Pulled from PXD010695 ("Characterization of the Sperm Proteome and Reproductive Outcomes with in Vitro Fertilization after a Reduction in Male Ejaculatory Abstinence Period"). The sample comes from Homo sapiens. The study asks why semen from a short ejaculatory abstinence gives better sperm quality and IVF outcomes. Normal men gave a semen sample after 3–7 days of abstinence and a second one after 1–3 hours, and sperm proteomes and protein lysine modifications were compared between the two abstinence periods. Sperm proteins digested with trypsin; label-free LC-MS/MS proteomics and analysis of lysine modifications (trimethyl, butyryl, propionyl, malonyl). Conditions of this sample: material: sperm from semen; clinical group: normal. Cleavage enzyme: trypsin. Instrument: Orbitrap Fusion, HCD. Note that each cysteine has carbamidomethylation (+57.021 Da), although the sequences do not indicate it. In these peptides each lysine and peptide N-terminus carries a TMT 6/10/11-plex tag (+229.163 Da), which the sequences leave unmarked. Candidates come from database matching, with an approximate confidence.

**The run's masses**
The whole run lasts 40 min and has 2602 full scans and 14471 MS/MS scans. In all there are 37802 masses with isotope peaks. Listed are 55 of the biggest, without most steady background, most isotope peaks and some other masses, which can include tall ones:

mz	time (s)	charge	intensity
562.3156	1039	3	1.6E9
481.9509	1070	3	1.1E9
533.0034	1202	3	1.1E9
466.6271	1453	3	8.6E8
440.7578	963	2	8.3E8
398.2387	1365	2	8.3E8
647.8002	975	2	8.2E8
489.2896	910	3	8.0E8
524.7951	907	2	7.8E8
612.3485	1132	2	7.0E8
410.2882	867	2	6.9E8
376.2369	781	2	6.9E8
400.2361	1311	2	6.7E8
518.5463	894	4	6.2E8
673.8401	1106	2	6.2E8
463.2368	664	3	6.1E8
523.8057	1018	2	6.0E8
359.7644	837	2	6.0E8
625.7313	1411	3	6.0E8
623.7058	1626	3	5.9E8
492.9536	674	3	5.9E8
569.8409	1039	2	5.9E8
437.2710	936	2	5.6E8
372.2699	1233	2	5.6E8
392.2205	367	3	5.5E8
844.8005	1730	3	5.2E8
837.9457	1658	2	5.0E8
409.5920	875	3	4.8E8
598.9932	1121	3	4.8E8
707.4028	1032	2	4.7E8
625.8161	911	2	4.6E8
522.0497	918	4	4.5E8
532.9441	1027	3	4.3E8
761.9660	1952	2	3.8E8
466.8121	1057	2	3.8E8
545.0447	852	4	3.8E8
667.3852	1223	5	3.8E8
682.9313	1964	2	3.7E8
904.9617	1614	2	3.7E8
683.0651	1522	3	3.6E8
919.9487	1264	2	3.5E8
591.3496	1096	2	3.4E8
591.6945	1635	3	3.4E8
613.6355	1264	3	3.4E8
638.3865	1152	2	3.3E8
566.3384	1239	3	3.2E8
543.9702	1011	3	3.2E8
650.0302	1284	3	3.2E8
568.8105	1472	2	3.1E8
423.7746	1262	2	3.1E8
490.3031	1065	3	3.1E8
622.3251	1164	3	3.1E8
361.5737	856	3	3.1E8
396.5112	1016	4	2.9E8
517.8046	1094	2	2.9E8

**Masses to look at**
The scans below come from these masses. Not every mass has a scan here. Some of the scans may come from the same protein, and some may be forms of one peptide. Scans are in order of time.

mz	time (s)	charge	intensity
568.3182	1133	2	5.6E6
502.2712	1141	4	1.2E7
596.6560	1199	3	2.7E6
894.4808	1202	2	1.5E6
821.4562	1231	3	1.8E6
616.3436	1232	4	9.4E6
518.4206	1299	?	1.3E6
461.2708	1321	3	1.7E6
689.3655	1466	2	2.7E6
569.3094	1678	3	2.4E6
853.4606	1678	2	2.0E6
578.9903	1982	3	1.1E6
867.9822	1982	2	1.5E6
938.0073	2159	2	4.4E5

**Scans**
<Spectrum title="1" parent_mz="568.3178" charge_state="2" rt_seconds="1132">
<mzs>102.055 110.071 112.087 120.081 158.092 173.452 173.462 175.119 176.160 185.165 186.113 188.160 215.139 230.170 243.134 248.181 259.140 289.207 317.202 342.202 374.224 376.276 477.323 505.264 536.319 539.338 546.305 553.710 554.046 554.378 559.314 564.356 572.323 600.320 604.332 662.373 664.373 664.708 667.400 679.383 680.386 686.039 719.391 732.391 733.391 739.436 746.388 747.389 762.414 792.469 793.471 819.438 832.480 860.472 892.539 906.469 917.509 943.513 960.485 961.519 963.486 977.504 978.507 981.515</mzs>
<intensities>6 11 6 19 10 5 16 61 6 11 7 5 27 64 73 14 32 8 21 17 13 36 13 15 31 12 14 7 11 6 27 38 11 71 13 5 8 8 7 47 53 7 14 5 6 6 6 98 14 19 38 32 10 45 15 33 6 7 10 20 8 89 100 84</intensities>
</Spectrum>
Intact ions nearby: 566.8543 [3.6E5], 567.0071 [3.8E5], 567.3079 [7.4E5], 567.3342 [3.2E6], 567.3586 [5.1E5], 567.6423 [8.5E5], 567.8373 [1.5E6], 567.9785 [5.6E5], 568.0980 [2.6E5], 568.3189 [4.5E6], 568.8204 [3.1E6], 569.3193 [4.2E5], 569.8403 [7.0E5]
Interpretation: SGPEFITR
Confidence: 99%
Marked peaks: imm E = 102.055 | imm R-NH3 = 112.087 | imm F = 120.081 | y1-NH3 = 158.092 | y1 = 175.119 | whole tag = 230.170 | y2-NH3 = 259.140 | a1 = 289.207 | b1 = 317.202 | b2 = 374.224 | y4 = 536.319 | precursor-H2O++ = 559.314 | a4 = 572.323 | b4 = 600.320 | a5 = 719.391 | b5 = 747.389 | y6 = 762.414 | y7 = 819.438 | a6 = 832.480 | b6 = 860.472 | b7-H2O = 943.513 | b7 = 961.519

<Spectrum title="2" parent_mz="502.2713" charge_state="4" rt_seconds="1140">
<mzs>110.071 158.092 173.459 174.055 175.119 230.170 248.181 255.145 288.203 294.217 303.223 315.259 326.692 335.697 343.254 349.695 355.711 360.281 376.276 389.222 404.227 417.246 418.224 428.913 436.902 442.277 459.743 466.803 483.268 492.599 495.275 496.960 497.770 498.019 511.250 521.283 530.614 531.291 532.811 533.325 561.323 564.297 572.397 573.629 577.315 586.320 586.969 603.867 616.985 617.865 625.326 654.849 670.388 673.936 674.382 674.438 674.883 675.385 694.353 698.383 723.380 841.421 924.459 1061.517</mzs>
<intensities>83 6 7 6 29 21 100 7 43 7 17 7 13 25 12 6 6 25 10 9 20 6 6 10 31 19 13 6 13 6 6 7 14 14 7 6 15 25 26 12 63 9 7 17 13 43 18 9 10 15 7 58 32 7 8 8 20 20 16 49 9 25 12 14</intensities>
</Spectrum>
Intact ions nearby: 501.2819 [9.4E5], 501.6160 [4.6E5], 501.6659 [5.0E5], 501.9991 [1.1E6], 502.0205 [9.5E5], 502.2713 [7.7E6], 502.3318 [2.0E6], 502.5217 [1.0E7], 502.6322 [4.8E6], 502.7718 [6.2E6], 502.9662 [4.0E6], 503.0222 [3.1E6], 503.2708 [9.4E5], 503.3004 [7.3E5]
Interpretation: not identified

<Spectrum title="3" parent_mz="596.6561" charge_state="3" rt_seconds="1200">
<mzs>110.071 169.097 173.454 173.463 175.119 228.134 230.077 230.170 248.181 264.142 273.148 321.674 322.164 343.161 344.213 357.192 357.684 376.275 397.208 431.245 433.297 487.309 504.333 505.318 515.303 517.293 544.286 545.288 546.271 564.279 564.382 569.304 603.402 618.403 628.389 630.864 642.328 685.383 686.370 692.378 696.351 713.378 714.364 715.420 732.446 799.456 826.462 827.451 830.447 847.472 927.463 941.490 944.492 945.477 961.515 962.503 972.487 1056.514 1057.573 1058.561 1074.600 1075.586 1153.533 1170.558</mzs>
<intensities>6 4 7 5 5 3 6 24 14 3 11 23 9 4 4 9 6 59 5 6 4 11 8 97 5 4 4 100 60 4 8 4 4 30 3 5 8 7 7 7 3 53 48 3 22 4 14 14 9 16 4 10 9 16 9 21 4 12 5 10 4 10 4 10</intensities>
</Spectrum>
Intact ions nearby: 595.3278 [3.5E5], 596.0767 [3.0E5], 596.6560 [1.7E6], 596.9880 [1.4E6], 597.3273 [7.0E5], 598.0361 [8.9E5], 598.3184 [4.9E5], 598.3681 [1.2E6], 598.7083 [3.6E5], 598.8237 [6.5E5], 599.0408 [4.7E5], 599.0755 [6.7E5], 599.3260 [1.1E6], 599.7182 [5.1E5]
Interpretation: NSNPALN(deam)DNLEK
Confidence: 90%
Other contenders: NSN(deam)PALNDNLEK, probability 5%
The peaks do not settle the modification site.
Marked peaks (top candidate): int(PA) = 169.097 | int(NL) = 228.134 | int(DN) = 230.077 | whole tag = 230.170 | int(DNL) = 343.161 | b1 = 344.213 | y1 = 376.275 | int(PALN(deam)) = 397.208 | b2 = 431.245 | y2-H2O = 487.309 | y2 = 505.318 | a3 = 517.293 | b3 = 545.288 | y3 = 618.403 | a5 = 685.383 | b5-NH3 = 696.351 | b5 = 713.378 | y11-NH3++ = 714.364 | y4-NH3 = 715.420 | y4 = 732.446 | b6 = 826.462 | y5-NH3 = 830.447 | y5 = 847.472 | b7 = 941.490 | y6-H2O = 944.492 | y6-NH3 = 945.477 | y6 = 962.503 | b8 = 1056.514 | y7-H2O = 1057.573 | y7-NH3 = 1058.561 | y7 = 1075.586 | b9-NH3 = 1153.533 | b9 = 1170.558

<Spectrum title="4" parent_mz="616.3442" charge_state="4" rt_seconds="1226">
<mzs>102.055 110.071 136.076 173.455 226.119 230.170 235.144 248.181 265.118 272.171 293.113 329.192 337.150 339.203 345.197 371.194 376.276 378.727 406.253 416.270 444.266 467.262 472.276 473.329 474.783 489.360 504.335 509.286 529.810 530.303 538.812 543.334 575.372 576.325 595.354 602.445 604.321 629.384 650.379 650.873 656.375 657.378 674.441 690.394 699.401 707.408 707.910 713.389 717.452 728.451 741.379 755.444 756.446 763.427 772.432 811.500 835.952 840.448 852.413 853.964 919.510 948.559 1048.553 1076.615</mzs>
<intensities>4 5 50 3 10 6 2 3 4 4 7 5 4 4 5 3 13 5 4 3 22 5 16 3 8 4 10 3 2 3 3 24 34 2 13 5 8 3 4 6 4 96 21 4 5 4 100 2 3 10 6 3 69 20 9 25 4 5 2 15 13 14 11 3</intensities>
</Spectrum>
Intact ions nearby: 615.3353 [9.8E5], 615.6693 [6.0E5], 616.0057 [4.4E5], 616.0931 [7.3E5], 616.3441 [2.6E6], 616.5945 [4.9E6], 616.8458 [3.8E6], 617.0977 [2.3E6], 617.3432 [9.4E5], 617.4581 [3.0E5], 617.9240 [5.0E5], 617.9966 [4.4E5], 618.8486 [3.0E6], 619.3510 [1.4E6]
Interpretation: DVVNVYEPQLQHHVAQK
Confidence: 99%
Marked peaks: imm E = 102.055 | imm H = 110.071 | imm Y = 136.076 | int(PQ) = 226.119 | whole tag = 230.170 | int(YE-CO) = 265.118 | int(YE) = 293.113 | int(PQL) = 339.203 | b1 = 345.197 | y1 = 376.276 | y5++ = 406.253 | a2 = 416.270 | b2 = 444.266 | int(PQLQ) = 467.262 | y10+++ = 472.276 | y6++ = 474.783 | y2 = 504.335 | y7-NH3++ = 530.303 | y7++ = 538.812 | b3 = 543.334 | y3 = 575.372 | y8++ = 595.354 | int(PQLQH) = 604.321 | a4 = 629.384 | y9-NH3++ = 650.873 | b4 = 657.378 | y4 = 674.441 | y10-NH3++ = 699.401 | y10++ = 707.910 | a5 = 728.451 | int(PQLQHH) = 741.379 | b5 = 756.446 | y11-H2O++ = 763.427 | y11++ = 772.432 | y5 = 811.500 | y12++ = 853.964 | b6 = 919.510 | y6 = 948.559 | b7 = 1048.553 | y7 = 1076.615

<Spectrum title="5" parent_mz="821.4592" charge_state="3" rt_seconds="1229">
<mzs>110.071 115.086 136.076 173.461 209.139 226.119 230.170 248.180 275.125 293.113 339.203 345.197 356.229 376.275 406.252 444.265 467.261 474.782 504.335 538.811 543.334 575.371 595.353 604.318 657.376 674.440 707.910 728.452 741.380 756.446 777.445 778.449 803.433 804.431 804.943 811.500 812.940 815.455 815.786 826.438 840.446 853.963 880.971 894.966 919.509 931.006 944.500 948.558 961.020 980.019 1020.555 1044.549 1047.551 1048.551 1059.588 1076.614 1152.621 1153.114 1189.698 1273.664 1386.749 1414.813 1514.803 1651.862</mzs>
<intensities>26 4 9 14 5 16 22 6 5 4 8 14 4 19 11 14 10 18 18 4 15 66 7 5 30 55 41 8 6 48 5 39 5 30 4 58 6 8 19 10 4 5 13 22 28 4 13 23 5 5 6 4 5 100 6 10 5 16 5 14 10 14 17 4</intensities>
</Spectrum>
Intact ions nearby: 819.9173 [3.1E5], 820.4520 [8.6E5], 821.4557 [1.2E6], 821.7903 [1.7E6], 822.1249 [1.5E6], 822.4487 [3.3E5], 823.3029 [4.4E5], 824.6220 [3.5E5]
The same neutral mass as scan 4, at another charge and at about the same time. Shared peaks include that scan's y5++, y6, y6++, y7, y7++, y8++, y10++ and y12++.
Interpretation: DVVNVYEPQLQHHVAQK
Confidence: 99%
Marked peaks: imm H = 110.071 | imm Y = 136.076 | int(PQ) = 226.119 | whole tag = 230.170 | int(HH) = 275.125 | int(YE) = 293.113 | int(PQL) = 339.203 | b1 = 345.197 | y1 = 376.275 | y5++ = 406.252 | b2 = 444.265 | int(PQLQ) = 467.261 | y6++ = 474.782 | y2 = 504.335 | y7++ = 538.811 | b3 = 543.334 | y3 = 575.371 | y8++ = 595.353 | int(PQLQH) = 604.318 | b4 = 657.376 | y4 = 674.440 | y10++ = 707.910 | a5 = 728.452 | int(PQLQHH) = 741.380 | b5 = 756.446 | y5 = 811.500 | precursor-H2O+++ = 815.455 | precursor-NH3+++ = 815.786 | b12++ = 826.438 | y12++ = 853.963 | b13++ = 894.966 | b6 = 919.509 | b14++ = 944.500 | y6 = 948.558 | b15++ = 980.019 | a7 = 1020.555 | b7 = 1048.551 | y16++ = 1059.588 | y7 = 1076.614 | y8 = 1189.698 | b9 = 1273.664 | b10 = 1386.749 | y10 = 1414.813 | b11 = 1514.803 | b12 = 1651.862

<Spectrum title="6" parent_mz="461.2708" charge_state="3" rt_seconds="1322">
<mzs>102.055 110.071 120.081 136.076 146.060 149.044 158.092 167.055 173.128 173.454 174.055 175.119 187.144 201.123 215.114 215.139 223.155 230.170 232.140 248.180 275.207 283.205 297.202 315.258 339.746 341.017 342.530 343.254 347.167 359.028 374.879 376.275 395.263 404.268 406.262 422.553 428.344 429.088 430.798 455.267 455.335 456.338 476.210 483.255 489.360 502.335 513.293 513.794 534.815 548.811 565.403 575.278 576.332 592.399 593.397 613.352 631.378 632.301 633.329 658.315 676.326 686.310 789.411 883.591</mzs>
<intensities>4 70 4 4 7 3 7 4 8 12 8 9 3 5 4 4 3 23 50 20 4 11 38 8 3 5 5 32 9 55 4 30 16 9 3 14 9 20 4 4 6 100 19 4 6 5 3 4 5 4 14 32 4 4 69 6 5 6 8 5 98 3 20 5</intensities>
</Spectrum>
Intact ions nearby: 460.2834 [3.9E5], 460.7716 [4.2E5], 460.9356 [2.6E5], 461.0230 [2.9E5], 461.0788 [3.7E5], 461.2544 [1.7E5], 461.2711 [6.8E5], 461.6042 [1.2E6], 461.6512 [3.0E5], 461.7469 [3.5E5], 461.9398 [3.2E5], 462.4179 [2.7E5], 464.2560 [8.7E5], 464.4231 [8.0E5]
Interpretation: LIHITVEDGR
Confidence: 99%
Marked peaks: imm E = 102.055 | imm H = 110.071 | y1-NH3 = 158.092 | int(TV-CO) = 173.128 | y1 = 175.119 | int(IT-CO) = 187.144 | int(TV) = 201.123 | y2-NH3 = 215.114 | int(IT) = 215.139 | whole tag = 230.170 | y2 = 232.140 | b3++ = 297.202 | a1 = 315.258 | b1 = 343.254 | y3 = 347.167 | b5-H2O++ = 395.263 | b5++ = 404.268 | a2 = 428.344 | precursor-H2O+++ = 455.267 | b2 = 456.338 | y4 = 476.210 | a3 = 565.403 | y5 = 575.278 | b3 = 593.397 | y6-H2O = 658.315 | y6 = 676.326 | y7 = 789.411

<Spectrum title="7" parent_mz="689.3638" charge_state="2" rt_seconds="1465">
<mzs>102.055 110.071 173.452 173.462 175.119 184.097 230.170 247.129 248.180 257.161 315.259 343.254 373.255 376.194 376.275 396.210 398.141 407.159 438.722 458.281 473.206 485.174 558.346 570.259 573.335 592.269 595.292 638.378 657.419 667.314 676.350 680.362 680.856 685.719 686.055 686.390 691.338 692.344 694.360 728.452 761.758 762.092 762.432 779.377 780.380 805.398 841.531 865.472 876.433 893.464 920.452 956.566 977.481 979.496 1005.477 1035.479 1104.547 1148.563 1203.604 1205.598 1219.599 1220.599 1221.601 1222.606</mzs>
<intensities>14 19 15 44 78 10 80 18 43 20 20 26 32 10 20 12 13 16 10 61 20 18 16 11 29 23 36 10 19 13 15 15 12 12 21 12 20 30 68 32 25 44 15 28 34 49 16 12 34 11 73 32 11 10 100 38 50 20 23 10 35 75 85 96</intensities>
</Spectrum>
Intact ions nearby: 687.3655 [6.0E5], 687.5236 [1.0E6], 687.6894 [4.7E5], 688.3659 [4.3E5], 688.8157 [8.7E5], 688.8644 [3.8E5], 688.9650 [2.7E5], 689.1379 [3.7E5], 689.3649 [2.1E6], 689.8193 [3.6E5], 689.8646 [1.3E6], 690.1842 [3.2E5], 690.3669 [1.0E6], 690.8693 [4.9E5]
Interpretation: LDSMEAEVVR
Confidence: 99%
Marked peaks: imm E = 102.055 | y1 = 175.119 | whole tag = 230.170 | y2-NH3 = 257.161 | a1 = 315.259 | b1 = 343.254 | y3 = 373.255 | b2 = 458.281 | y5 = 573.335 | b4 = 676.350 | precursor-H2O++ = 680.362 | precursor-NH3++ = 680.856 | b5 = 805.398 | b6 = 876.433 | y8 = 920.452 | a7 = 977.481 | b7 = 1005.477 | y9 = 1035.479 | b8 = 1104.547 | b9 = 1203.604

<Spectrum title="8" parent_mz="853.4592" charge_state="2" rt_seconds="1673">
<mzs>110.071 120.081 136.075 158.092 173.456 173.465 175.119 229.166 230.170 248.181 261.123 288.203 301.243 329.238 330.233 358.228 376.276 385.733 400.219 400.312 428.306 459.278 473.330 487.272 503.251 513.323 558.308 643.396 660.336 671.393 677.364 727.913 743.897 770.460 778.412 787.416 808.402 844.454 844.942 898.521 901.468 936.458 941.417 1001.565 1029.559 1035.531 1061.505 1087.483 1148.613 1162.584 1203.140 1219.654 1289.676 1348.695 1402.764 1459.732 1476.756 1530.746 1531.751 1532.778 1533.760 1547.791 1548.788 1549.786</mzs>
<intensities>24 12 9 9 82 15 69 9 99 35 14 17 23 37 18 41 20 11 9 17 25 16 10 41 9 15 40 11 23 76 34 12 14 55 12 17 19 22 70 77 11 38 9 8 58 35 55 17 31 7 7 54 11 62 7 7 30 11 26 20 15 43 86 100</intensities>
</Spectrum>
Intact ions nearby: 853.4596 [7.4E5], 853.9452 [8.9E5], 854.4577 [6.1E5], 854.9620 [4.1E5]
Interpretation: QEALVQMPYLER
Confidence: 99%
Marked peaks: imm Y = 136.075 | y1-NH3 = 158.092 | y1 = 175.119 | whole tag = 230.170 | int(PY) = 261.123 | a1 = 330.233 | b1 = 358.228 | y3-NH3 = 400.219 | a2 = 459.278 | b2 = 487.272 | int(PYLE) = 503.251 | b3 = 558.308 | a4 = 643.396 | y5-NH3 = 660.336 | b4 = 671.393 | y5 = 677.364 | b5 = 770.460 | y6 = 808.402 | precursor-H2O++ = 844.454 | precursor-NH3++ = 844.942 | b6 = 898.521 | y7 = 936.458 | a7 = 1001.565 | b7 = 1029.559 | y8 = 1035.531 | y9 = 1148.613 | y10 = 1219.654 | b9 = 1289.676 | y11 = 1348.695 | b10 = 1402.764

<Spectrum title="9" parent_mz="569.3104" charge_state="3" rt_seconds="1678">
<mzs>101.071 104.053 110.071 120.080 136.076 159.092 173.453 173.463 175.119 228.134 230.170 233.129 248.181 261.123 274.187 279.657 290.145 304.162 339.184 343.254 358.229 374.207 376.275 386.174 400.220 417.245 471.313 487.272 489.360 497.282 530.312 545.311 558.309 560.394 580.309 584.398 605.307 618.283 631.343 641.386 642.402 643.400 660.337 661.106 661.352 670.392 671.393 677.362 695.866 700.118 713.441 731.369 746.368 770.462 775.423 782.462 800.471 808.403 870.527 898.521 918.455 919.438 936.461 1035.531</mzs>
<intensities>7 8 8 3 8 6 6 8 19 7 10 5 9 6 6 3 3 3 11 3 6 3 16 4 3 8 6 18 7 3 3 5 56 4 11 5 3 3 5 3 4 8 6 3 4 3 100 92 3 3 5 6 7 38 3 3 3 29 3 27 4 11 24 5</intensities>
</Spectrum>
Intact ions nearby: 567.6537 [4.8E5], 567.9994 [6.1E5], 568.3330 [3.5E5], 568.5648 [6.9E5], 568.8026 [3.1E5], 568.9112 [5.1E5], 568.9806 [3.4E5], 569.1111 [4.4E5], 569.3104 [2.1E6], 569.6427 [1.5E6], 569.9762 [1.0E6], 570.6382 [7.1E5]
The same neutral mass as scan 8, at another charge and at about the same time. Shared peaks include scan 8's b4, b5, b6, y1, y5, y6, y7 and y8.
Interpretation: QEALVQMPYLER
Confidence: 99%
Marked peaks: imm Q = 101.071 | imm M = 104.053 | imm Y = 136.076 | y1 = 175.119 | int(VQ) = 228.134 | whole tag = 230.170 | int(PY-CO) = 233.129 | int(PY) = 261.123 | y2 = 304.162 | y5++ = 339.184 | b1 = 358.229 | int(PYL) = 374.207 | y3-NH3 = 400.220 | y3 = 417.245 | b2 = 487.272 | a3 = 530.312 | b3 = 558.309 | y4 = 580.309 | a4 = 643.400 | y5-NH3 = 660.337 | b4 = 671.393 | y5 = 677.362 | b5 = 770.462 | y6 = 808.403 | a6 = 870.527 | b6 = 898.521 | y7-H2O = 918.455 | y7-NH3 = 919.438 | y7 = 936.461 | y8 = 1035.531

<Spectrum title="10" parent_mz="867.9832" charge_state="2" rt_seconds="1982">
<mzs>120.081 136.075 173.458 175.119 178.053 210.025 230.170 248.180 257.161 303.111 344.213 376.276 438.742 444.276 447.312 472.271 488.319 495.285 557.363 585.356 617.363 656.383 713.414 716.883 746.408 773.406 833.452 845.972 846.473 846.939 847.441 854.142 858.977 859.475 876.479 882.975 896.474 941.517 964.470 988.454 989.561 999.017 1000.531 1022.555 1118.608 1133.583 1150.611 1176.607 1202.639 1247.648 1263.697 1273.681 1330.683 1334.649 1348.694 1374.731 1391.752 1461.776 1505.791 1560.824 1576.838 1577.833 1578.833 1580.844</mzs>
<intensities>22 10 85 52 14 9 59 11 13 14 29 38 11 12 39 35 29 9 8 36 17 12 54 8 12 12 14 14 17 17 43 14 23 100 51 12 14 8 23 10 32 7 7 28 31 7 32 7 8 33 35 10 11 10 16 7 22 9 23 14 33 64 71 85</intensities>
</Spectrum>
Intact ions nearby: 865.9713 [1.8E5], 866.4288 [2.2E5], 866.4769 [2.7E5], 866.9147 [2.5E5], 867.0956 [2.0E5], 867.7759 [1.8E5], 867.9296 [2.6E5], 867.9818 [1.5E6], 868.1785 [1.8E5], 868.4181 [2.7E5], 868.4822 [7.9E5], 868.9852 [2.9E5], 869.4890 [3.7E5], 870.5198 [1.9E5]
Interpretation: NQLQYLEETLVR
Confidence: 99%
Marked peaks: imm Y = 136.075 | y1 = 175.119 | whole tag = 230.170 | y2-NH3 = 257.161 | b1 = 344.213 | a2 = 444.276 | b2 = 472.271 | y4 = 488.319 | a3 = 557.363 | b3 = 585.356 | y5 = 617.363 | b4 = 713.414 | y6 = 746.408 | precursor-H2O++ = 858.977 | b5 = 876.479 | b6 = 989.561 | y8 = 1022.555 | b7 = 1118.608 | y9-NH3 = 1133.583 | y9 = 1150.611 | b8 = 1247.648 | y10 = 1263.697 | b9-H2O = 1330.683 | b9 = 1348.694 | y11-NH3 = 1374.731 | y11 = 1391.752 | b10 = 1461.776

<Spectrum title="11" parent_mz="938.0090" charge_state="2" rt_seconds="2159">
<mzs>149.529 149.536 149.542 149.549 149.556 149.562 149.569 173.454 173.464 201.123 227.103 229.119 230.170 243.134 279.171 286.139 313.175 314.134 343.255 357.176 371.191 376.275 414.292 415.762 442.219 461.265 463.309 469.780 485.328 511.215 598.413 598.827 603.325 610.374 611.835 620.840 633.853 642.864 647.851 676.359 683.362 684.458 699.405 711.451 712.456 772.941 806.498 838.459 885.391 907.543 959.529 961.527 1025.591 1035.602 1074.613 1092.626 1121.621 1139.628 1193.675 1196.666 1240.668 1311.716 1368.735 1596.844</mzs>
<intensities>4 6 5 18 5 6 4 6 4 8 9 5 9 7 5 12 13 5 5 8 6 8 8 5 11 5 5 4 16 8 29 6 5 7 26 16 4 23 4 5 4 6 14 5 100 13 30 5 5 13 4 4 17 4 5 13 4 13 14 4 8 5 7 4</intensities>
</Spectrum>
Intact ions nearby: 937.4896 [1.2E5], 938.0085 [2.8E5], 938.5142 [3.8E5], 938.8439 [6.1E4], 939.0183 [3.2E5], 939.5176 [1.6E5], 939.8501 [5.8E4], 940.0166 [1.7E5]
Interpretation: LAALNPESNTAGLDIF
Confidence: 99%
Marked peaks: whole tag = 230.170 | y2 = 279.171 | int(GLD) = 286.139 | int(PES) = 314.134 | b1 = 343.255 | int(AGLD) = 357.176 | b2 = 414.292 | b3 = 485.328 | b4 = 598.413 | a5 = 684.458 | b5 = 712.456 | b8 = 1025.591 | b9-H2O = 1121.621 | b9 = 1139.628 | b10 = 1240.668 | b11 = 1311.716 | b12 = 1368.735 | b14 = 1596.844

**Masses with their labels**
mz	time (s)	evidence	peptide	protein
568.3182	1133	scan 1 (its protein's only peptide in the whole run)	SGPEFITR	APCDD1 (rests on one peptide)
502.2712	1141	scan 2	unknown	-
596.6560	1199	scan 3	NSNPALN(deam)DNLEK (site uncertain)	CLIC1
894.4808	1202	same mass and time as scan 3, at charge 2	NSNPALN(deam)DNLEK (site uncertain)	CLIC1
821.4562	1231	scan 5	DVVNVYEPQLQHHVAQK	UAP1
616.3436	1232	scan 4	DVVNVYEPQLQHHVAQK	UAP1
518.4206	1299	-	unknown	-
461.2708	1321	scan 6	LIHITVEDGR	ODAD3
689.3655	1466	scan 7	LDSMEAEVVR	ODAD3
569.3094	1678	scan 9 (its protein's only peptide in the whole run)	QEALVQMPYLER	LRRC23 (rests on one peptide)
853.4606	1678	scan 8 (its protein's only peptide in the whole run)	QEALVQMPYLER	LRRC23 (rests on one peptide)
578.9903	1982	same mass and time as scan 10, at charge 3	NQLQYLEETLVR	ODAD3
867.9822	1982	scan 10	NQLQYLEETLVR	ODAD3
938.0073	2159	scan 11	LAALNPESNTAGLDIF	CLIC1

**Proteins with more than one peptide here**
- Scans 3 and 11: 2 peptides of Chloride intracellular channel protein 1 (CLIC1, O00299). These scans cover residues 96-111 and 120-131 of its 241 residues.
- Scans 6, 7 and 10: 3 peptides of Outer dynein arm-docking complex subunit 3 (ODAD3, A5D8V7). These scans cover residues 248-257, 281-292 and 473-482 of its 595 residues.